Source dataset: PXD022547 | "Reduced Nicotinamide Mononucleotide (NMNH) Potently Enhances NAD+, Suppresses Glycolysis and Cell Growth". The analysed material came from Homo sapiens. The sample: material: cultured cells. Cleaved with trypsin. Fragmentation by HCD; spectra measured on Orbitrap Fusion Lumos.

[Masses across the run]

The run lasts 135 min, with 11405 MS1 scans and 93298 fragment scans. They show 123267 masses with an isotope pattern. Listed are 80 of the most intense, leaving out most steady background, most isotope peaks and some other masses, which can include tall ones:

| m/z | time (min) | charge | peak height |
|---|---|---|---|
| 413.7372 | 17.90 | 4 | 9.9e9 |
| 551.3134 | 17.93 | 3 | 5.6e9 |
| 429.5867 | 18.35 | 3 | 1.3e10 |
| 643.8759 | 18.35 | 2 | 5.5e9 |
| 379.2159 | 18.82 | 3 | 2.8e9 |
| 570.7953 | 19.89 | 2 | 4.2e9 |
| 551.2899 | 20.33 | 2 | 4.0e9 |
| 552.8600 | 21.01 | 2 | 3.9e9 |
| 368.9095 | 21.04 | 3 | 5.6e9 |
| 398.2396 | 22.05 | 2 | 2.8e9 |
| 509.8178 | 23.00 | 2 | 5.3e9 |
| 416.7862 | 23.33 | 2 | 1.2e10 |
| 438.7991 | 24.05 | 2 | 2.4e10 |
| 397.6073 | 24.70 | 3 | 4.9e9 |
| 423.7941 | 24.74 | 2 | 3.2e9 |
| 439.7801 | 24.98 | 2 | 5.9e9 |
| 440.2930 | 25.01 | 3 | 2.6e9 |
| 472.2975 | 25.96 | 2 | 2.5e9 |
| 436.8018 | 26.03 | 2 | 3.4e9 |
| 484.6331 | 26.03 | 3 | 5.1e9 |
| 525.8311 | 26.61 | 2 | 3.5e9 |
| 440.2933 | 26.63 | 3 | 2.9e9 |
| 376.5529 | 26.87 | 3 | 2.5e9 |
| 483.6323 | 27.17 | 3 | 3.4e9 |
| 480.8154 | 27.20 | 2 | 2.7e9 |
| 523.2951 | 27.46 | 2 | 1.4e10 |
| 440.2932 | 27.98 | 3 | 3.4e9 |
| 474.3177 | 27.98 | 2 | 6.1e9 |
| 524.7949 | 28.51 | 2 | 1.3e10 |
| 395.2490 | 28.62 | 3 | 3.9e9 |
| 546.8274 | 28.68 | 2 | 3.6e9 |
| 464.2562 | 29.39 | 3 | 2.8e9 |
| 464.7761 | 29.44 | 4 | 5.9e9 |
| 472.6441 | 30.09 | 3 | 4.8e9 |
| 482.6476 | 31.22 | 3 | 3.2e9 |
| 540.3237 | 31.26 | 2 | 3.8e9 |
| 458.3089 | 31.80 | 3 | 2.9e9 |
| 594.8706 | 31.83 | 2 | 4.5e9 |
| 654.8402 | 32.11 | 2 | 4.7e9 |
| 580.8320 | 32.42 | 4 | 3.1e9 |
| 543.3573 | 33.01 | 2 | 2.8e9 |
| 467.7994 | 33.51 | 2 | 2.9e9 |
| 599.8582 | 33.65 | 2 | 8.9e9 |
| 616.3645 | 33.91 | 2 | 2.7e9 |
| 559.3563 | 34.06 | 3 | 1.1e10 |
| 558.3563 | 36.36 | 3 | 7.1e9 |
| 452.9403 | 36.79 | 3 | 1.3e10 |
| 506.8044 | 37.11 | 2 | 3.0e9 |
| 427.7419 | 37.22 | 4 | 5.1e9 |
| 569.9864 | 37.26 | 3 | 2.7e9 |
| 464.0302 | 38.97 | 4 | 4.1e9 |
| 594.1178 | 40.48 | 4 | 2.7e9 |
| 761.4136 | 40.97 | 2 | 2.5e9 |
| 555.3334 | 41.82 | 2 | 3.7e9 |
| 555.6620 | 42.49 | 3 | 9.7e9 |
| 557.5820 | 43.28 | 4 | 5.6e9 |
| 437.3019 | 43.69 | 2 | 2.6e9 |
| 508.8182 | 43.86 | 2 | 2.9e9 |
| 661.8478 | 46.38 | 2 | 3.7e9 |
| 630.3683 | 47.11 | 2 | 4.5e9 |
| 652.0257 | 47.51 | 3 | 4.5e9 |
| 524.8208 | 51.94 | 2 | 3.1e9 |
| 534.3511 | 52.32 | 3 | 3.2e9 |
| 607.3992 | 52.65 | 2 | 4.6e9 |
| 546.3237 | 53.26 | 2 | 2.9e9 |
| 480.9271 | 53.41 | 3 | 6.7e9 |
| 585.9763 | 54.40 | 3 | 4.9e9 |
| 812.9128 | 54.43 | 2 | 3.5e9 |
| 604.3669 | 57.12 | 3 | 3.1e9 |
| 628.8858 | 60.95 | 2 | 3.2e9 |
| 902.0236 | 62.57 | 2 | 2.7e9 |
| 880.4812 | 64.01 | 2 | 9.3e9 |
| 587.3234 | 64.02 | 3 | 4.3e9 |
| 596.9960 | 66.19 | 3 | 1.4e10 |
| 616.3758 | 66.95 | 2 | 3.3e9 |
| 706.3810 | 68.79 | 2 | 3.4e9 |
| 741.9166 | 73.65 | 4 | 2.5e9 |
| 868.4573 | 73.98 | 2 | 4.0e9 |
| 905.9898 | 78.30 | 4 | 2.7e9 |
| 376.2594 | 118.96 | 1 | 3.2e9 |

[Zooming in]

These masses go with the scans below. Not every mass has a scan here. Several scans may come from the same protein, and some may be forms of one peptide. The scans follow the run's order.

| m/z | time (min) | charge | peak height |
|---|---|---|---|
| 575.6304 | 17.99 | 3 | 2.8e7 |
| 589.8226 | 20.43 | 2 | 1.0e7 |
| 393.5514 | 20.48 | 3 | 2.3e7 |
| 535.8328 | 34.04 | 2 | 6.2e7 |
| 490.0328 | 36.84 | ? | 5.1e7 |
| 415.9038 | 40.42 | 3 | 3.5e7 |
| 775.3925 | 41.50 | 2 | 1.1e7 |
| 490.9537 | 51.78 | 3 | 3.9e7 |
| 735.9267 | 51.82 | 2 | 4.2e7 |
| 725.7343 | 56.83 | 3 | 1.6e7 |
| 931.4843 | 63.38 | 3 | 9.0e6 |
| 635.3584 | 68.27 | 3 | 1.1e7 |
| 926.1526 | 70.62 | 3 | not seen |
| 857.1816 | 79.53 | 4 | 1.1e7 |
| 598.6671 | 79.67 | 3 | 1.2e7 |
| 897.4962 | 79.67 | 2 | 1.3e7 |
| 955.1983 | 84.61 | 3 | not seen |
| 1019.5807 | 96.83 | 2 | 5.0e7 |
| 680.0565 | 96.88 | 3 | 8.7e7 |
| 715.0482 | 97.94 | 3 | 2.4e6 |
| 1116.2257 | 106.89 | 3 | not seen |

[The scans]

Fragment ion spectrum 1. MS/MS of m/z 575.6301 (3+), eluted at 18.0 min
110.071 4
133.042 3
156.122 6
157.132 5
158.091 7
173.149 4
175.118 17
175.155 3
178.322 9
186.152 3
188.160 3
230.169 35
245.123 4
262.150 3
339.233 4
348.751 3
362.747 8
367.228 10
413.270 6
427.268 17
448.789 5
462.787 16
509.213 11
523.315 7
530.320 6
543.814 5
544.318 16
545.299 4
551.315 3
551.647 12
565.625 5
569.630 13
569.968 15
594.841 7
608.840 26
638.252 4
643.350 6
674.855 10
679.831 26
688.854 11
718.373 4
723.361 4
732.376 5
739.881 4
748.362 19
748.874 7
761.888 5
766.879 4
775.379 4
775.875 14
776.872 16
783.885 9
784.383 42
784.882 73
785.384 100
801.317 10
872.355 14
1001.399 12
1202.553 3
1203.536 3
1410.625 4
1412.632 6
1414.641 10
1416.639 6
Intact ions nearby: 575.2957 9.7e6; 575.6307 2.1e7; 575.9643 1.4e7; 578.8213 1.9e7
Suggested sequence: (tmt)-HK(tmt)EAYEC(cam)SSR
Reliability: 99%
Close rivals: n/a
Annotated peaks:
110.071 4 imm. H
133.042 3 imm. C(cam)
156.122 6 n/a
157.132 5 n/a
158.091 7 y1-17
173.149 4 n/a
175.118 17 y1
175.155 3 n/a
178.322 9 n/a
186.152 3 n/a
188.160 3 n/a
230.169 35 whole tag
245.123 4 y2-17
262.150 3 y2
339.233 4 a1
348.751 3 n/a
362.747 8 b2^2+
367.228 10 b1
413.270 6 n/a
427.268 17 b3^2+
448.789 5 n/a
462.787 16 b4^2+
509.213 11 y4
523.315 7 n/a
530.320 6 n/a
543.814 5 n/a
544.318 16 b5^2+
545.299 4 n/a
551.315 3 n/a
551.647 12 n/a
565.625 5 n/a
569.630 13 p-18^3+
569.968 15 p-18^3+ isotope
594.841 7 n/a
608.840 26 b6^2+
638.252 4 y5
643.350 6 n/a
674.855 10 n/a
679.831 26 y9^2+
688.854 11 b7^2+
718.373 4 n/a
723.361 4 b8-18^2+
732.376 5 b8^2+
739.881 4 n/a
748.362 19 n/a
748.874 7 n/a
761.888 5 n/a
766.879 4 b9-18^2+
775.379 4 n/a
775.875 14 n/a
776.872 16 n/a
783.885 9 n/a
784.383 42 n/a
784.882 73 n/a
785.384 100 n/a
801.317 10 y6
872.355 14 y7
1001.399 12 y8
1202.553 3 n/a
1203.536 3 n/a
1410.625 4 n/a
1412.632 6 n/a
1414.641 10 n/a
1416.639 6 n/a

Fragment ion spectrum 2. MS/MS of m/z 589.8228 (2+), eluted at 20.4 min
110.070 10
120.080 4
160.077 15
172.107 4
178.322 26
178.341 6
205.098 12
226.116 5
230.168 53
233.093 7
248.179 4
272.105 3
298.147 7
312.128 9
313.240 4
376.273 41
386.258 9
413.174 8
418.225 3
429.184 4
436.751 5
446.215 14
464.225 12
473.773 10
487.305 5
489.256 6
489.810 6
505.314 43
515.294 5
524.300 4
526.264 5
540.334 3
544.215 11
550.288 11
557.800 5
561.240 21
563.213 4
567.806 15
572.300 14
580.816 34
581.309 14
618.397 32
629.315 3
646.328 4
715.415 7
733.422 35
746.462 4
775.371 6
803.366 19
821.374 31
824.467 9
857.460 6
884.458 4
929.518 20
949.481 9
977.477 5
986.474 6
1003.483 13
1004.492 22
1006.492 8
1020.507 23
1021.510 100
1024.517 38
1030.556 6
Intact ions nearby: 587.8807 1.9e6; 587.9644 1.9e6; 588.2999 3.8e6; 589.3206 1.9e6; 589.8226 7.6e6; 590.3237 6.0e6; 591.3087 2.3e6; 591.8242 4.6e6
Suggested sequence: MTGRDIEK(tmt)
Reliability: 99%
Close rivals: n/a
Annotated peaks:
110.070 10 n/a
120.080 4 n/a
160.077 15 n/a
172.107 4 n/a
178.322 26 n/a
178.341 6 n/a
205.098 12 a2
226.116 5 n/a
230.168 53 whole tag
233.093 7 b2
248.179 4 n/a
272.105 3 b3-18
298.147 7 n/a
312.128 9 n/a
313.240 4 n/a
376.273 41 y1
386.258 9 n/a
413.174 8 n/a
418.225 3 n/a
429.184 4 b4-17
436.751 5 y5-17^2+
446.215 14 b4
464.225 12 n/a
473.773 10 y6^2+
487.305 5 y2-18
489.256 6 n/a
489.810 6 n/a
505.314 43 y2
515.294 5 y7-18^2+
524.300 4 y7^2+
526.264 5 n/a
540.334 3 n/a
544.215 11 b5-17
550.288 11 n/a
557.800 5 n/a
561.240 21 b5
563.213 4 n/a
567.806 15 n/a
572.300 14 n/a
580.816 34 p-18^2+
581.309 14 p-17^2+
618.397 32 y3
629.315 3 n/a
646.328 4 n/a
715.415 7 y4-18
733.422 35 y4
746.462 4 n/a
775.371 6 a7
803.366 19 b7
821.374 31 n/a
824.467 9 n/a
857.460 6 n/a
884.458 4 n/a
929.518 20 y6-17
949.481 9 n/a
977.477 5 n/a
986.474 6 n/a
1003.483 13 n/a
1004.492 22 n/a
1006.492 8 n/a
1020.507 23 n/a
1021.510 100 n/a
1024.517 38 n/a
1030.556 6 y7-17

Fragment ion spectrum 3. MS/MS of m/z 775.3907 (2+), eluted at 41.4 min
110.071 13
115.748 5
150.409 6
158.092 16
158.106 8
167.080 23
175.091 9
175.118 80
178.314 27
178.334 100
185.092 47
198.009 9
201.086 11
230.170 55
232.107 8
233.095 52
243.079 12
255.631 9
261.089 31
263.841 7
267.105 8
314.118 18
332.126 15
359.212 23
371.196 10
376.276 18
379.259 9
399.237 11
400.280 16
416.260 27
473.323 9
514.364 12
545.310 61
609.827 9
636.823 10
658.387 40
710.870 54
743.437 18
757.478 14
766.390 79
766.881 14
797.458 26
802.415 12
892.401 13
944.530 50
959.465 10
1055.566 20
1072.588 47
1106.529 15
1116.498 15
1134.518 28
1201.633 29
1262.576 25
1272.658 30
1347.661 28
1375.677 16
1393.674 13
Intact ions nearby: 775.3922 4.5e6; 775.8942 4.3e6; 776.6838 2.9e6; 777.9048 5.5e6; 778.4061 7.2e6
Suggested sequence: EMAEQFRLEQIR
Reliability: 99%
Close rivals: n/a
Annotated peaks:
110.071 13 n/a
115.748 5 n/a
150.409 6 n/a
158.092 16 y1-17
158.106 8 n/a
167.080 23 n/a
175.091 9 n/a
175.118 80 y1
178.314 27 n/a
178.334 100 n/a
185.092 47 n/a
198.009 9 n/a
201.086 11 AE internal
230.170 55 n/a
232.107 8 n/a
233.095 52 a2
243.079 12 b2-18
255.631 9 n/a
261.089 31 b2
263.841 7 n/a
267.105 8 n/a
314.118 18 b3-18
332.126 15 b3
359.212 23 n/a
371.196 10 n/a
376.276 18 n/a
379.259 9 n/a
399.237 11 y3-17
400.280 16 n/a
416.260 27 y3
473.323 9 n/a
514.364 12 n/a
545.310 61 y4
609.827 9 y9^2+
636.823 10 n/a
658.387 40 y5
710.870 54 y11^2+
743.437 18 n/a
757.478 14 n/a
766.390 79 p-18^2+
766.881 14 p-17^2+
797.458 26 y6-17
802.415 12 n/a
892.401 13 b7
944.530 50 y7-17
959.465 10 n/a
1055.566 20 n/a
1072.588 47 y8-17
1106.529 15 a9
1116.498 15 b9-18
1134.518 28 b9
1201.633 29 y9-17
1262.576 25 b10
1272.658 30 y10-17
1347.661 28 a11
1375.677 16 b11
1393.674 13 n/a

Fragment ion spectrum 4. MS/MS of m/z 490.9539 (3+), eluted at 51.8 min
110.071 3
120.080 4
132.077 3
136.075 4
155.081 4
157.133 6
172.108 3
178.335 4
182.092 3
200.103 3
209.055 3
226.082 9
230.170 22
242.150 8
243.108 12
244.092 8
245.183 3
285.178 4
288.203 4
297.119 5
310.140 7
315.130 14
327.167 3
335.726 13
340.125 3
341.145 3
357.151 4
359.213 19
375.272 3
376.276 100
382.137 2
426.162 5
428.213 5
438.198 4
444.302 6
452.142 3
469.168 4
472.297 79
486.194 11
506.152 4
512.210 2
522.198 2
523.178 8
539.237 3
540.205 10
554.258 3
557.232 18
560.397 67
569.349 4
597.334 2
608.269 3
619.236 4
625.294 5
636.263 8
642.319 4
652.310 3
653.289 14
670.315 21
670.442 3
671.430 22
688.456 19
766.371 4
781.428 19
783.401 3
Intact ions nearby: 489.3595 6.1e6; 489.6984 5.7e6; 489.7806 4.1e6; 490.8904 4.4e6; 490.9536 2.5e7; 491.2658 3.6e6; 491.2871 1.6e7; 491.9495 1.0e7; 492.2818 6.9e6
Suggested sequence: NQNEALLQAIK(tmt)
Reliability: 99%
Close rivals: n/a
Annotated peaks:
110.071 3 n/a
120.080 4 n/a
132.077 3 n/a
136.075 4 n/a
155.081 4 n/a
157.133 6 n/a
172.108 3 QA-28 internal
178.335 4 n/a
182.092 3 n/a
200.103 3 QA internal
209.055 3 n/a
226.082 9 b2-17
230.170 22 whole tag
242.150 8 LQ internal
243.108 12 b2
244.092 8 NE internal
245.183 3 y2^2+
285.178 4 n/a
288.203 4 n/a
297.119 5 NEA-18 internal
310.140 7 n/a
315.130 14 NEA internal
327.167 3 n/a
335.726 13 n/a
340.125 3 b3-17
341.145 3 n/a
357.151 4 b3
359.213 19 n/a
375.272 3 n/a
376.276 100 y1
382.137 2 n/a
426.162 5 n/a
428.213 5 NEAL internal
438.198 4 n/a
444.302 6 n/a
452.142 3 n/a
469.168 4 b4-17
472.297 79 n/a
486.194 11 b4
506.152 4 n/a
512.210 2 n/a
522.198 2 n/a
523.178 8 n/a
539.237 3 n/a
540.205 10 b5-17
554.258 3 n/a
557.232 18 b5
560.397 67 y3
569.349 4 n/a
597.334 2 n/a
608.269 3 n/a
619.236 4 n/a
625.294 5 n/a
636.263 8 n/a
642.319 4 a6
652.310 3 b6-18
653.289 14 b6-17
670.315 21 b6
670.442 3 y4-18
671.430 22 y4-17
688.456 19 y4
766.371 4 b7-17
781.428 19 n/a
783.401 3 b7

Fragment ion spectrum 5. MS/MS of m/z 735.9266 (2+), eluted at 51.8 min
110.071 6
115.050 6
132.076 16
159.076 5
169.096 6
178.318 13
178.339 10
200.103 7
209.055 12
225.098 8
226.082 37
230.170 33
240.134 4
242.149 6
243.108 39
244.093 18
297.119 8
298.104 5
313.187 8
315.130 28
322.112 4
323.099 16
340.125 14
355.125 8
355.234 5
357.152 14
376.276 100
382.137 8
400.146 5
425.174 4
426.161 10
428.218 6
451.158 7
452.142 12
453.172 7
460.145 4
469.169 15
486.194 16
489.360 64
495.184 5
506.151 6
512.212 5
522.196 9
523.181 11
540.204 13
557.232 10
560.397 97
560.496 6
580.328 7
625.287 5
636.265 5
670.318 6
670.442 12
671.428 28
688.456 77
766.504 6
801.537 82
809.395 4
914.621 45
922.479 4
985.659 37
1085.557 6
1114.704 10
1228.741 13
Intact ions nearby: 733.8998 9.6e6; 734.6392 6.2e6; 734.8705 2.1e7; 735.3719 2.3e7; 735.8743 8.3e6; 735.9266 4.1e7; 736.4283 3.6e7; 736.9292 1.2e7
Same neutral mass as scan 4, at another charge and at about the same time. The peaks in common include scan 4's b2, b3, b4, b5, b6, y1, y3 and y4.
Suggested sequence: NQNEALLQAIK(tmt)
Reliability: 99%
Close rivals: n/a
Annotated peaks:
110.071 6 n/a
115.050 6 n/a
132.076 16 n/a
159.076 5 n/a
169.096 6 n/a
178.318 13 n/a
178.339 10 n/a
200.103 7 QA internal
209.055 12 n/a
225.098 8 b2-18
226.082 37 b2-17
230.170 33 whole tag
240.134 4 n/a
242.149 6 LQ internal
243.108 39 b2
244.093 18 NE internal
297.119 8 NEA-18 internal
298.104 5 n/a
313.187 8 LQA internal
315.130 28 NEA internal
322.112 4 n/a
323.099 16 n/a
340.125 14 b3-17
355.125 8 n/a
355.234 5 LLQ internal
357.152 14 b3
376.276 100 y1
382.137 8 n/a
400.146 5 n/a
425.174 4 n/a
426.161 10 n/a
428.218 6 n/a
451.158 7 n/a
452.142 12 n/a
453.172 7 n/a
460.145 4 n/a
469.169 15 b4-17
486.194 16 b4
489.360 64 y2
495.184 5 n/a
506.151 6 n/a
512.212 5 n/a
522.196 9 n/a
523.181 11 n/a
540.204 13 b5-17
557.232 10 b5
560.397 97 y3
560.496 6 n/a
580.328 7 n/a
625.287 5 n/a
636.265 5 n/a
670.318 6 b6
670.442 12 y4-18
671.428 28 y4-17
688.456 77 y4
766.504 6 n/a
801.537 82 y5
809.395 4 n/a
914.621 45 y6
922.479 4 n/a
985.659 37 y7
1085.557 6 n/a
1114.704 10 y8
1228.741 13 y9

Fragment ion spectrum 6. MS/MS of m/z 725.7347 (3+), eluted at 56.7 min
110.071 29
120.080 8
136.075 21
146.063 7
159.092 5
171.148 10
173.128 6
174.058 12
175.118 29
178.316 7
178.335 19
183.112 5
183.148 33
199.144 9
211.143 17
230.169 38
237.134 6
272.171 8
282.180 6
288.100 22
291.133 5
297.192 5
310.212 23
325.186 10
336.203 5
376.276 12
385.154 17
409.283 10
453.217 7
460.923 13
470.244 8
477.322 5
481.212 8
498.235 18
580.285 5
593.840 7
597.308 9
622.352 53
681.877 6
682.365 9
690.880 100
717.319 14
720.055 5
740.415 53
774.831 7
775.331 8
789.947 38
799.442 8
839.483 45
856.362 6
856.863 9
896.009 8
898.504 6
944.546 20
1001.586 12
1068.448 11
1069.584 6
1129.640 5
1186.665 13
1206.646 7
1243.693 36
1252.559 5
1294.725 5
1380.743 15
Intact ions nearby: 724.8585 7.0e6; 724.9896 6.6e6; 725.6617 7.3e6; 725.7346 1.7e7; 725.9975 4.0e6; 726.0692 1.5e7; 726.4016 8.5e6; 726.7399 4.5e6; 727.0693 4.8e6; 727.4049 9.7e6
Suggested sequence: (ac)-MNPIVVVHGGGAGPISK(tmt)DR
Reliability: 99%
Close rivals: n/a
Annotated peaks:
110.071 29 imm. H
120.080 8 n/a
136.075 21 n/a
146.063 7 a1
159.092 5 n/a
171.148 10 VV-28 internal
173.128 6 n/a
174.058 12 b1
175.118 29 y1
178.316 7 n/a
178.335 19 n/a
183.112 5 n/a
183.148 33 PI-28 internal
199.144 9 VV internal
211.143 17 PI internal
230.169 38 whole tag
237.134 6 VH internal
272.171 8 n/a
282.180 6 n/a
288.100 22 b2
291.133 5 n/a
297.192 5 n/a
310.212 23 PIV internal
325.186 10 NPI internal
336.203 5 VVH internal
376.276 12 n/a
385.154 17 b3
409.283 10 PIVV internal
453.217 7 n/a
460.923 13 n/a
470.244 8 a4
477.322 5 n/a
481.212 8 b4-17
498.235 18 b4
580.285 5 b5-17
593.840 7 y10^2+
597.308 9 b5
622.352 53 y11^2+
681.877 6 y12-18^2+
682.365 9 y12-17^2+
690.880 100 y12^2+
717.319 14 n/a
720.055 5 p-17^3+
740.415 53 y13^2+
774.831 7 n/a
775.331 8 n/a
789.947 38 y14^2+
799.442 8 n/a
839.483 45 y15^2+
856.362 6 n/a
856.863 9 n/a
896.009 8 y16^2+
898.504 6 n/a
944.546 20 y17^2+
1001.586 12 y7
1068.448 11 n/a
1069.584 6 n/a
1129.640 5 y9
1186.665 13 y10
1206.646 7 n/a
1243.693 36 y11
1252.559 5 n/a
1294.725 5 n/a
1380.743 15 y12

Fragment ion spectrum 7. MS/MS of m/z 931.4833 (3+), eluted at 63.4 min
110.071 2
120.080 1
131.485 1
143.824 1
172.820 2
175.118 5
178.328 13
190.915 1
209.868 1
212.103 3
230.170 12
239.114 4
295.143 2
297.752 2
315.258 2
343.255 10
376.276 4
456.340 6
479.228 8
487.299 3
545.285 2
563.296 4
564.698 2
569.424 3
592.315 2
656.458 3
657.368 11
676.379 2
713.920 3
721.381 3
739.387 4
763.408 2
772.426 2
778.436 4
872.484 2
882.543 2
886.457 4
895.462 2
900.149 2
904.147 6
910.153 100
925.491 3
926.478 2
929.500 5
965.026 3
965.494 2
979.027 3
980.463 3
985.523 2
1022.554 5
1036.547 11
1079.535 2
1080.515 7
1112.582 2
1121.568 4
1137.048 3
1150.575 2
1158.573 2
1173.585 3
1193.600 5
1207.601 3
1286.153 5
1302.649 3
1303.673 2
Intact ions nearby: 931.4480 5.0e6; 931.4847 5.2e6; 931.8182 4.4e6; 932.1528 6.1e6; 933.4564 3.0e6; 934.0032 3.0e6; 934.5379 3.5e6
Suggested sequence: (tmt)-LLISLSQGNRDESTNVDM(ox)SLAQR
Reliability: 99%
Close rivals: n/a
Annotated peaks:
110.071 2 n/a
120.080 1 n/a
131.485 1 n/a
143.824 1 n/a
172.820 2 n/a
175.118 5 y1
178.328 13 n/a
190.915 1 n/a
209.868 1 n/a
212.103 3 n/a
230.170 12 whole tag
239.114 4 n/a
295.143 2 n/a
297.752 2 n/a
315.258 2 a1
343.255 10 b1
376.276 4 n/a
456.340 6 b2
479.228 8 n/a
487.299 3 y4
545.285 2 n/a
563.296 4 n/a
564.698 2 n/a
569.424 3 b3
592.315 2 n/a
656.458 3 b4
657.368 11 y6-64
676.379 2 n/a
713.920 3 b11^2+
721.381 3 n/a
739.387 4 n/a
763.408 2 n/a
772.426 2 n/a
778.436 4 b12^2+
872.484 2 b14^2+
882.543 2 n/a
886.457 4 n/a
895.462 2 n/a
900.149 2 n/a
904.147 6 n/a
910.153 100 p-64^3+
925.491 3 p-18^3+
926.478 2 n/a
929.500 5 b15^2+
965.026 3 n/a
965.494 2 n/a
979.027 3 b16^2+
980.463 3 n/a
985.523 2 n/a
1022.554 5 n/a
1036.547 11 b17^2+
1079.535 2 n/a
1080.515 7 n/a
1112.582 2 n/a
1121.568 4 n/a
1137.048 3 n/a
1150.575 2 n/a
1158.573 2 n/a
1173.585 3 y11-64
1193.600 5 n/a
1207.601 3 n/a
1286.153 5 n/a
1302.649 3 n/a
1303.673 2 n/a

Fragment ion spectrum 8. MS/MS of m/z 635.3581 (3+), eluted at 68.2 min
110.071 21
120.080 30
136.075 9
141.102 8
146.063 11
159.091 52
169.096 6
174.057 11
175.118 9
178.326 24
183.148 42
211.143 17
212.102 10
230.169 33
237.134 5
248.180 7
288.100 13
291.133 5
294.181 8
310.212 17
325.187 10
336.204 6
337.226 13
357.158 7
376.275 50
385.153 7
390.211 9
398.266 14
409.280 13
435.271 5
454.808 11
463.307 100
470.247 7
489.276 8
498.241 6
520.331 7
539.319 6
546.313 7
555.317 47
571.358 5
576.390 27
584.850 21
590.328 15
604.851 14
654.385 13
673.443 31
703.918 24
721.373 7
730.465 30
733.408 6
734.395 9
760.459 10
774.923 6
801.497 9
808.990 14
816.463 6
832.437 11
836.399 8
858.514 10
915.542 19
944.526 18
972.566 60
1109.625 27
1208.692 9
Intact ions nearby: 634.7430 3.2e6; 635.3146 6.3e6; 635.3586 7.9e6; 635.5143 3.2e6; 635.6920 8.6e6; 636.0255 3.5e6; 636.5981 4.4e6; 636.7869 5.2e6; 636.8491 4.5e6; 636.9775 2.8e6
Against scan 6, the neutral mass is about 271.13 Da lighter. Recurring here: scan 6's b1, b2, b3 and b4. Moved by the same mass, divided by the ion's charge: that scan's y7 to 730.465 (y5 here), y10 to 915.542 (y8 here), y11 to 972.566 (y9 here), y12 to 1109.625 (y10 here), y12^2+ to 555.317 (y10^2+ here).
Suggested sequence: (ac)-MNPIVVVHGGGAGPISK(tmt)
Reliability: 99%
Close rivals: n/a
Annotated peaks:
110.071 21 imm. H
120.080 30 n/a
136.075 9 n/a
141.102 8 n/a
146.063 11 a1
159.091 52 n/a
169.096 6 n/a
174.057 11 b1
175.118 9 n/a
178.326 24 n/a
183.148 42 PI-28 internal
211.143 17 PI internal
212.102 10 NP internal
230.169 33 whole tag
237.134 5 VH internal
248.180 7 n/a
288.100 13 b2
291.133 5 n/a
294.181 8 n/a
310.212 17 PIV internal
325.187 10 NPI internal
336.204 6 VVH internal
337.226 13 y4^2+
357.158 7 a3
376.275 50 y1
385.153 7 b3
390.211 9 n/a
398.266 14 n/a
409.280 13 PIVV internal
435.271 5 VVVH internal
454.808 11 n/a
463.307 100 y2
470.247 7 n/a
489.276 8 n/a
498.241 6 b4
520.331 7 n/a
539.319 6 n/a
546.313 7 y10-18^2+
555.317 47 y10^2+
571.358 5 n/a
576.390 27 y3
584.850 21 n/a
590.328 15 n/a
604.851 14 y11^2+
654.385 13 y12^2+
673.443 31 y4
703.918 24 y13^2+
721.373 7 n/a
730.465 30 y5
733.408 6 n/a
734.395 9 n/a
760.459 10 y14^2+
774.923 6 n/a
801.497 9 y6
808.990 14 y15^2+
816.463 6 n/a
832.437 11 n/a
836.399 8 n/a
858.514 10 n/a
915.542 19 y8
944.526 18 n/a
972.566 60 y9
1109.625 27 y10
1208.692 9 y11

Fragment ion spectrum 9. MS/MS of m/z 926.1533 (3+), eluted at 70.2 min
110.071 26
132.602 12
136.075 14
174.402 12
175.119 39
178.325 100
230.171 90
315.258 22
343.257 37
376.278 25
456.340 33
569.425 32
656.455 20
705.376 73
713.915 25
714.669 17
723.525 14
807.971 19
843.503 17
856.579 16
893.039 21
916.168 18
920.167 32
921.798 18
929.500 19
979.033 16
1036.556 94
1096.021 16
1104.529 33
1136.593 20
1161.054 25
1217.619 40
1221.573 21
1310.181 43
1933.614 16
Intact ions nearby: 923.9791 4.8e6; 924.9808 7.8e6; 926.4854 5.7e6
Against scan 7, the neutral mass is about 15.99 Da lighter. The peaks in common include scan 7's b2, b3, b4, b11^2+, b15^2+, b16^2+, b17^2+ and y1.
Suggested sequence: (tmt)-LLISLSQGNRDESTNVDMSLAQR
Reliability: 99%
Close rivals: n/a
Annotated peaks:
110.071 26 n/a
132.602 12 n/a
136.075 14 n/a
174.402 12 n/a
175.119 39 y1
178.325 100 n/a
230.171 90 whole tag
315.258 22 a1
343.257 37 b1
376.278 25 n/a
456.340 33 b2
569.425 32 b3
656.455 20 b4
705.376 73 y6
713.915 25 b11^2+
714.669 17 n/a
723.525 14 n/a
807.971 19 n/a
843.503 17 n/a
856.579 16 b6
893.039 21 n/a
916.168 18 n/a
920.167 32 p-18^3+
921.798 18 n/a
929.500 19 b15^2+
979.033 16 b16^2+
1036.556 94 b17^2+
1096.021 16 y20-17^2+
1104.529 33 y20^2+
1136.593 20 b19-18^2+
1161.054 25 y21^2+
1217.619 40 y22^2+
1221.573 21 y11
1310.181 43 n/a
1933.614 16 n/a

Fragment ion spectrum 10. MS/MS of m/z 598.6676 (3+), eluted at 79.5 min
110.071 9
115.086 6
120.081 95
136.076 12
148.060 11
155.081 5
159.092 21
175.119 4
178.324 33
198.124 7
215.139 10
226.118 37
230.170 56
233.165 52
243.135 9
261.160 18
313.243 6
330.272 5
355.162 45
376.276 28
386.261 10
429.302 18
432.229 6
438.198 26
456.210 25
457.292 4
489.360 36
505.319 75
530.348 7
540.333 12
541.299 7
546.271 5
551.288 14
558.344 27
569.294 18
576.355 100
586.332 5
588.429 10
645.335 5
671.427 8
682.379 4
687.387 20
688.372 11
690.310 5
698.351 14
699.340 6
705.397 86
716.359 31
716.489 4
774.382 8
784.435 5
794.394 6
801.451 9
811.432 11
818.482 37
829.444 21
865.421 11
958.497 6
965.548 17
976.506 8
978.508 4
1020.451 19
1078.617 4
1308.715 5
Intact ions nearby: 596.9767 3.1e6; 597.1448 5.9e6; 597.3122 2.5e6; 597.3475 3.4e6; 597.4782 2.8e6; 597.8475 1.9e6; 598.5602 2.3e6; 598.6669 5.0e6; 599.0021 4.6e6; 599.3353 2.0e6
Suggested sequence: LFPQETLFLEAK(tmt)E
Reliability: 99%
Close rivals: n/a
Annotated peaks:
110.071 9 n/a
115.086 6 n/a
120.081 95 imm. F
136.076 12 n/a
148.060 11 y1
155.081 5 n/a
159.092 21 n/a
175.119 4 n/a
178.324 33 n/a
198.124 7 PQ-28 internal
215.139 10 TL internal
226.118 37 PQ internal
230.170 56 whole tag
233.165 52 a2
243.135 9 LE internal
261.160 18 b2
313.243 6 n/a
330.272 5 n/a
355.162 45 PQE internal
376.276 28 n/a
386.261 10 n/a
429.302 18 AK(tmt) internal
432.229 6 n/a
438.198 26 n/a
456.210 25 PQET internal
457.292 4 n/a
489.360 36 n/a
505.319 75 y2
530.348 7 n/a
540.333 12 n/a
541.299 7 n/a
546.271 5 n/a
551.288 14 n/a
558.344 27 y3-18
569.294 18 PQETL internal
576.355 100 y3
586.332 5 n/a
588.429 10 n/a
645.335 5 n/a
671.427 8 LEAK(tmt) internal
682.379 4 n/a
687.387 20 y4-18
688.372 11 y4-17
690.310 5 n/a
698.351 14 b6-18
699.340 6 b6-17
705.397 86 y4
716.359 31 b6
716.489 4 n/a
774.382 8 n/a
784.435 5 n/a
794.394 6 n/a
801.451 9 y5-17
811.432 11 b7-18
818.482 37 y5
829.444 21 b7
865.421 11 n/a
958.497 6 b8-18
965.548 17 y6
976.506 8 b8
978.508 4 n/a
1020.451 19 n/a
1078.617 4 n/a
1308.715 5 y9

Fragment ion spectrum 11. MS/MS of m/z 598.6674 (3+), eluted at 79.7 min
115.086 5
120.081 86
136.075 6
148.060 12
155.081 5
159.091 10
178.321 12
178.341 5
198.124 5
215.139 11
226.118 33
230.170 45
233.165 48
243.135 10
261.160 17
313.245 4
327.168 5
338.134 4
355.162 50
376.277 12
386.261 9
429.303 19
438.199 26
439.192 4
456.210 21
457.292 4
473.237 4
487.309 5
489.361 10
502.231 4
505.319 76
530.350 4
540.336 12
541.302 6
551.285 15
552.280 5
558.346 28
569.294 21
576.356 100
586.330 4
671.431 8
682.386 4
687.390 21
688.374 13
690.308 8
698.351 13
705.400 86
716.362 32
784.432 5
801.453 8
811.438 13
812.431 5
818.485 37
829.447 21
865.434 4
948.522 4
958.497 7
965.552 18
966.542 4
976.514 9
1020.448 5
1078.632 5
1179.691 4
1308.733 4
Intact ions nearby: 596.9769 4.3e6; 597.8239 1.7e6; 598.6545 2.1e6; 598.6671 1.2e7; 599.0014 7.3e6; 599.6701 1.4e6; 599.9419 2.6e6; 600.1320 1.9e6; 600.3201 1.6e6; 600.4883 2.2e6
The same precursor as scan 10 and at about the same time. Shared peaks include scan 10's b8, y1, y2, y3, y4, y5, y6 and y9.
Suggested sequence: LFPQETLFLEAK(tmt)E
Reliability: 99%
Close rivals: n/a
Annotated peaks:
115.086 5 n/a
120.081 86 imm. F
136.075 6 n/a
148.060 12 y1
155.081 5 n/a
159.091 10 n/a
178.321 12 n/a
178.341 5 n/a
198.124 5 PQ-28 internal
215.139 11 TL internal
226.118 33 PQ internal
230.170 45 whole tag
233.165 48 a2
243.135 10 LE internal
261.160 17 b2
313.245 4 n/a
327.168 5 n/a
338.134 4 n/a
355.162 50 PQE internal
376.277 12 n/a
386.261 9 n/a
429.303 19 AK(tmt) internal
438.199 26 n/a
439.192 4 n/a
456.210 21 PQET internal
457.292 4 n/a
473.237 4 n/a
487.309 5 y2-18
489.361 10 n/a
502.231 4 FPQE internal
505.319 76 y2
530.350 4 n/a
540.336 12 n/a
541.302 6 n/a
551.285 15 n/a
552.280 5 n/a
558.346 28 y3-18
569.294 21 PQETL internal
576.356 100 y3
586.330 4 n/a
671.431 8 LEAK(tmt) internal
682.386 4 n/a
687.390 21 y4-18
688.374 13 y4-17
690.308 8 n/a
698.351 13 b6-18
705.400 86 y4
716.362 32 b6
784.432 5 n/a
801.453 8 y5-17
811.438 13 b7-18
812.431 5 n/a
818.485 37 y5
829.447 21 b7
865.434 4 n/a
948.522 4 y6-17
958.497 7 b8-18
965.552 18 y6
966.542 4 n/a
976.514 9 b8
1020.448 5 n/a
1078.632 5 y7
1179.691 4 y8
1308.733 4 y9

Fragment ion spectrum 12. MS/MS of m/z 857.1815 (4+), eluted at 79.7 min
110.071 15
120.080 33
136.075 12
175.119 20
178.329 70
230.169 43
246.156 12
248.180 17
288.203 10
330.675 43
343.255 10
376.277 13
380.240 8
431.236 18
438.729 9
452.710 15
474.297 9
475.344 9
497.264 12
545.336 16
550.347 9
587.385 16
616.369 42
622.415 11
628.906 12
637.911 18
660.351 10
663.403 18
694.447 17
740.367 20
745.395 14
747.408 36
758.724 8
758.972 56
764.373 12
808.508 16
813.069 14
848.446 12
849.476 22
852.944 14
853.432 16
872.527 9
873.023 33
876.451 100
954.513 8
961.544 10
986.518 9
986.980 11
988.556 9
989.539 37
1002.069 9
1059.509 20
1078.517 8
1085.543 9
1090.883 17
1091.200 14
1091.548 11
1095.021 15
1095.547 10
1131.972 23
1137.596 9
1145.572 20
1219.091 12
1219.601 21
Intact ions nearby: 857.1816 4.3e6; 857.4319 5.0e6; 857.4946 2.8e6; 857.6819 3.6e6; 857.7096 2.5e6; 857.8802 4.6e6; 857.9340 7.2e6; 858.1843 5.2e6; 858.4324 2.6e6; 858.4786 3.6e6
Suggested sequence: (tmt)-LMAAMEIFTAQQQEDIK(tmt)DEDEREAR
Reliability: 99%
Close rivals: n/a
Annotated peaks:
110.071 15 n/a
120.080 33 imm. F
136.075 12 n/a
175.119 20 y1
178.329 70 n/a
230.169 43 whole tag
246.156 12 y2
248.180 17 n/a
288.203 10 n/a
330.675 43 y5^2+
343.255 10 b1
376.277 13 n/a
380.240 8 n/a
431.236 18 n/a
438.729 9 n/a
452.710 15 y7^2+
474.297 9 b2
475.344 9 n/a
497.264 12 y10^3+
545.336 16 b3
550.347 9 n/a
587.385 16 n/a
616.369 42 b4
622.415 11 n/a
628.906 12 n/a
637.911 18 n/a
660.351 10 y5
663.403 18 n/a
694.447 17 n/a
740.367 20 n/a
745.395 14 y10^2+
747.408 36 b5
758.724 8 n/a
758.972 56 n/a
764.373 12 n/a
808.508 16 n/a
813.069 14 y18^3+
848.446 12 n/a
849.476 22 n/a
852.944 14 n/a
853.432 16 n/a
872.527 9 n/a
873.023 33 n/a
876.451 100 b6
954.513 8 n/a
961.544 10 a7
986.518 9 n/a
986.980 11 y14-17^2+
988.556 9 n/a
989.539 37 b7
1002.069 9 n/a
1059.509 20 y15^2+
1078.517 8 n/a
1085.543 9 n/a
1090.883 17 n/a
1091.200 14 n/a
1091.548 11 n/a
1095.021 15 y16^2+
1095.547 10 n/a
1131.972 23 n/a
1137.596 9 n/a
1145.572 20 y17^2+
1219.091 12 y18^2+
1219.601 21 y18^2+ isotope

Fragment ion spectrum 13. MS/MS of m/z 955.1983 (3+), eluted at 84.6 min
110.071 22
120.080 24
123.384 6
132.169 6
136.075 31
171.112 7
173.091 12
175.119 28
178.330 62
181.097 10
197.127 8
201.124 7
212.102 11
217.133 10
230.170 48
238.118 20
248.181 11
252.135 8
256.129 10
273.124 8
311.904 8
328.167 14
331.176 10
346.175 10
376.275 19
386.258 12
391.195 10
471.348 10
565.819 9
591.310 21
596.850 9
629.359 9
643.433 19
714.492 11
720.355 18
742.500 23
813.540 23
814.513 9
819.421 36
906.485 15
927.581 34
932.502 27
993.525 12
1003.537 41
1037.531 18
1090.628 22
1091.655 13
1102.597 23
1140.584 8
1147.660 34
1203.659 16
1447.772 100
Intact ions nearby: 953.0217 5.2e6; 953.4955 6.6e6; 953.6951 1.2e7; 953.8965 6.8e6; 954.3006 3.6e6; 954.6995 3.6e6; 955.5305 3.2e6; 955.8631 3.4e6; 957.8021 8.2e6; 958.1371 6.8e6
Suggested sequence: none found

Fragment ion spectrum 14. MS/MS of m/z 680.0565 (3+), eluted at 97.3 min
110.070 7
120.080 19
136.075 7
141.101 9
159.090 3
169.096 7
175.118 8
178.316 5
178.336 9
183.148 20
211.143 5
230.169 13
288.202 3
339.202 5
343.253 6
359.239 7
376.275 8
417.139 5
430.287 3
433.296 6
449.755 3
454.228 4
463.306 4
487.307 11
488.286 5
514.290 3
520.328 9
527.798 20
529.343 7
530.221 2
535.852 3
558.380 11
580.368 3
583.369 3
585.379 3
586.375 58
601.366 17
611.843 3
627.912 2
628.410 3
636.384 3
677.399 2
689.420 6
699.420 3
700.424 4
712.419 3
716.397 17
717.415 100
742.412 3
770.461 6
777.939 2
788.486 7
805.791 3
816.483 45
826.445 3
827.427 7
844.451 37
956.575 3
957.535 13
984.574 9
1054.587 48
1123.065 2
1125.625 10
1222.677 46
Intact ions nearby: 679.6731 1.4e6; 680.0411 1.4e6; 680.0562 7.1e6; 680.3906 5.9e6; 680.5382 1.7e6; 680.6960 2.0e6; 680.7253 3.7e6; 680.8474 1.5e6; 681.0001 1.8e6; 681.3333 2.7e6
Suggested sequence: (tmt)-LSGVMVPAPIQDLEALR
Reliability: 99%
Close rivals: n/a
Annotated peaks:
110.070 7 n/a
120.080 19 n/a
136.075 7 n/a
141.101 9 PA-28 internal
159.090 3 n/a
169.096 7 PA internal
175.118 8 y1
178.316 5 n/a
178.336 9 n/a
183.148 20 PI-28 internal
211.143 5 PI internal
230.169 13 whole tag
288.202 3 y2
339.202 5 PIQ internal
343.253 6 b1
359.239 7 y3
376.275 8 n/a
417.139 5 n/a
430.287 3 b2
433.296 6 n/a
449.755 3 n/a
454.228 4 PIQD internal
463.306 4 n/a
487.307 11 b3
488.286 5 y4
514.290 3 n/a
520.328 9 n/a
527.798 20 y9^2+
529.343 7 n/a
530.221 2 n/a
535.852 3 n/a
558.380 11 a4
580.368 3 n/a
583.369 3 n/a
585.379 3 n/a
586.375 58 b4
601.366 17 y5
611.843 3 y11^2+
627.912 2 n/a
628.410 3 n/a
636.384 3 n/a
677.399 2 n/a
689.420 6 a5
699.420 3 n/a
700.424 4 n/a
712.419 3 n/a
716.397 17 y6
717.415 100 b5
742.412 3 n/a
770.461 6 n/a
777.939 2 n/a
788.486 7 a6
805.791 3 n/a
816.483 45 b6
826.445 3 y7-18
827.427 7 y7-17
844.451 37 y7
956.575 3 a8
957.535 13 y8
984.574 9 b8
1054.587 48 y9
1123.065 2 n/a
1125.625 10 y10
1222.677 46 y11

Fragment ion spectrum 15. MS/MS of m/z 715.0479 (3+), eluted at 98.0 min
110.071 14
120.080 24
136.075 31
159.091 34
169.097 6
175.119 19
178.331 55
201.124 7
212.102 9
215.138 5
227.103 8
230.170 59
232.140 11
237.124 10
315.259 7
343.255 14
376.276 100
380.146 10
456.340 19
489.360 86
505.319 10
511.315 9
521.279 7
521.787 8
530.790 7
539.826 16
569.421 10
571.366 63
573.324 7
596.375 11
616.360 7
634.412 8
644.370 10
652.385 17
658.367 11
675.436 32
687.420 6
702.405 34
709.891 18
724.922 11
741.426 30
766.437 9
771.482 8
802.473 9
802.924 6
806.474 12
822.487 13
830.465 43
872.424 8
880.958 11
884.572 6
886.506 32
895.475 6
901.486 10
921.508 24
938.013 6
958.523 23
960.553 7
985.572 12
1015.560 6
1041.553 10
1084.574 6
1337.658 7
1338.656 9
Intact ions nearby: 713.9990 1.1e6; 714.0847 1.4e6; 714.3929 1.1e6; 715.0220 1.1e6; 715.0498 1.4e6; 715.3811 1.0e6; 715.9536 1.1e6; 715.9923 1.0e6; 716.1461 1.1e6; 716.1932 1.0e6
Suggested sequence: (tmt)-ILDMQQTYDMWLK(tmt)
Reliability: 99%
Close rivals: n/a
Annotated peaks:
110.071 14 n/a
120.080 24 n/a
136.075 31 imm. Y
159.091 34 imm. W
169.097 6 n/a
175.119 19 n/a
178.331 55 n/a
201.124 7 n/a
212.102 9 n/a
215.138 5 n/a
227.103 8 n/a
230.170 59 whole tag
232.140 11 n/a
237.124 10 n/a
315.259 7 a1
343.255 14 b1
376.276 100 y1
380.146 10 TYD internal
456.340 19 b2
489.360 86 y2
505.319 10 n/a
511.315 9 n/a
521.279 7 n/a
521.787 8 n/a
530.790 7 n/a
539.826 16 n/a
569.421 10 n/a
571.366 63 b3
573.324 7 n/a
596.375 11 n/a
616.360 7 n/a
634.412 8 n/a
644.370 10 n/a
652.385 17 n/a
658.367 11 n/a
675.436 32 y3
687.420 6 n/a
702.405 34 b4
709.891 18 n/a
724.922 11 n/a
741.426 30 n/a
766.437 9 n/a
771.482 8 n/a
802.473 9 a5
802.924 6 n/a
806.474 12 y4
822.487 13 n/a
830.465 43 b5
872.424 8 n/a
880.958 11 n/a
884.572 6 n/a
886.506 32 n/a
895.475 6 n/a
901.486 10 n/a
921.508 24 y5
938.013 6 n/a
958.523 23 b6
960.553 7 n/a
985.572 12 n/a
1015.560 6 n/a
1041.553 10 b7-18
1084.574 6 y6
1337.658 7 b9
1338.656 9 b9 isotope

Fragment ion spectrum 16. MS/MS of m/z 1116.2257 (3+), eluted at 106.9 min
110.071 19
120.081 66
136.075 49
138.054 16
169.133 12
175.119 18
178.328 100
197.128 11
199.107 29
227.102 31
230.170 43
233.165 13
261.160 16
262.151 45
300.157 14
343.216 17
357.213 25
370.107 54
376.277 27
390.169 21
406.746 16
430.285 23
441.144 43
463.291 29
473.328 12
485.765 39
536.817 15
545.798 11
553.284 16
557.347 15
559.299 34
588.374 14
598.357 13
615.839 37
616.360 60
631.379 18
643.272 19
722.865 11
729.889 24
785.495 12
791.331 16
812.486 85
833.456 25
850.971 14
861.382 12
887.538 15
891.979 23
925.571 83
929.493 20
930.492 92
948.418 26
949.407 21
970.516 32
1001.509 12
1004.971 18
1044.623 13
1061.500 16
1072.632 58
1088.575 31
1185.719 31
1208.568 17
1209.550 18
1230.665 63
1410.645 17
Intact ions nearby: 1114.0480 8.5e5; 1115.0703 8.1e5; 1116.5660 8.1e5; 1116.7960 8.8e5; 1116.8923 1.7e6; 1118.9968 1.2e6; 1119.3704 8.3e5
Suggested sequence: (tmt)-LSWPVLFLYPEYAQSDFISAFHEDSR
Reliability: 99%
Close rivals: n/a
Annotated peaks:
110.071 19 imm. H
120.081 66 imm. F
136.075 49 imm. Y
138.054 16 n/a
169.133 12 n/a
175.119 18 y1
178.328 100 n/a
197.128 11 n/a
199.107 29 n/a
227.102 31 n/a
230.170 43 whole tag
233.165 13 n/a
261.160 16 n/a
262.151 45 y2
300.157 14 n/a
343.216 17 n/a
357.213 25 n/a
370.107 54 n/a
376.277 27 n/a
390.169 21 n/a
406.746 16 n/a
430.285 23 b2
441.144 43 n/a
463.291 29 n/a
473.328 12 n/a
485.765 39 n/a
536.817 15 n/a
545.798 11 n/a
553.284 16 n/a
557.347 15 n/a
559.299 34 n/a
588.374 14 a3
598.357 13 b3-18
615.839 37 n/a
616.360 60 b3
631.379 18 n/a
643.272 19 y5
722.865 11 n/a
729.889 24 n/a
785.495 12 n/a
791.331 16 n/a
812.486 85 b5
833.456 25 n/a
850.971 14 n/a
861.382 12 y7
887.538 15 n/a
891.979 23 n/a
925.571 83 b6
929.493 20 n/a
930.492 92 n/a
948.418 26 y8
949.407 21 n/a
970.516 32 n/a
1001.509 12 n/a
1004.971 18 n/a
1044.623 13 n/a
1061.500 16 y9
1072.632 58 b7
1088.575 31 n/a
1185.719 31 b8
1208.568 17 y10
1209.550 18 n/a
1230.665 63 n/a
1410.645 17 n/a

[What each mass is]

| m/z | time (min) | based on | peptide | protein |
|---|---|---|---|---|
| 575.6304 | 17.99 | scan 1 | (tmt)-HK(tmt)EAYEC(cam)SSR | ZC3H7B |
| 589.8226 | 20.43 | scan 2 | MTGRDIEK(tmt) | ANXA11 |
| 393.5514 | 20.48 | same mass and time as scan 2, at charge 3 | MTGRDIEK(tmt) | ANXA11 |
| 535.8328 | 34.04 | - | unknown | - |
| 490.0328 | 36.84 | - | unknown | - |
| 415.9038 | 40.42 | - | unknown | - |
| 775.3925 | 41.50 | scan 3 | EMAEQFRLEQIR | FAF1 |
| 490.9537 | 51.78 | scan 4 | NQNEALLQAIK(tmt) | TTC4 |
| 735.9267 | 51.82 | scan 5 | NQNEALLQAIK(tmt) | TTC4 |
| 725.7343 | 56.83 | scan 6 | (ac)-MNPIVVVHGGGAGPISK(tmt)DR | ASRGL1 |
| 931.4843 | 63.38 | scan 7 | (tmt)-LLISLSQGNRDESTNVDM(ox)SLAQR | ANXA11 |
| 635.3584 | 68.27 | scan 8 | (ac)-MNPIVVVHGGGAGPISK(tmt) | ASRGL1 |
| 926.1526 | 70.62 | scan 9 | (tmt)-LLISLSQGNRDESTNVDMSLAQR | ANXA11 |
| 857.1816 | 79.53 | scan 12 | (tmt)-LMAAMEIFTAQQQEDIK(tmt)DEDEREAR | FAF1 |
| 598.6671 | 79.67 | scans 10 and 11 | LFPQETLFLEAK(tmt)E | FAF1 |
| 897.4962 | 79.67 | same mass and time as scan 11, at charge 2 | LFPQETLFLEAK(tmt)E | FAF1 |
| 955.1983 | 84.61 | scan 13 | unknown | - |
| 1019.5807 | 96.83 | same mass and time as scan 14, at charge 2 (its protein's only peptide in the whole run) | (tmt)-LSGVMVPAPIQDLEALR | ATXN10 (rests on one peptide) |
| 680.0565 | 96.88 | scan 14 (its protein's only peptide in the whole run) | (tmt)-LSGVMVPAPIQDLEALR | ATXN10 (rests on one peptide) |
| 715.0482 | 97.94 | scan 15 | (tmt)-ILDMQQTYDMWLK(tmt) | ZC3H7B |
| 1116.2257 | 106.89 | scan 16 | (tmt)-LSWPVLFLYPEYAQSDFISAFHEDSR | TTC4 |

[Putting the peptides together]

- Scans 1 and 15: 2 peptides of Zinc finger CCCH domain-containing protein 7B (ZC3H7B, Q9UGR2). These scans cover residues 132-141 and 795-807 of its 977 residues.
- Scans 2, 7 and 9: 2 peptides of Annexin A11 (ANXA11, P50995). These scans cover residues 337-359 and 401-408 of its 505 residues.
- Scans 3, 10, 11 and 12: 3 peptides of FAS-associated factor 1 (FAF1, Q9UNN5). These scans cover residues 480-504, 532-543 and 638-650 of its 650 residues.
- Scans 4, 5 and 16: 2 peptides of Tetratricopeptide repeat protein 4 (TTC4, O95801). These scans cover residues 217-227 and 274-299 of its 387 residues.
- Scans 6 and 8: 2 peptides of Isoaspartyl peptidase/L-asparaginase (ASRGL1, Q7L266). These scans cover residues 1-19 of its 308 residues.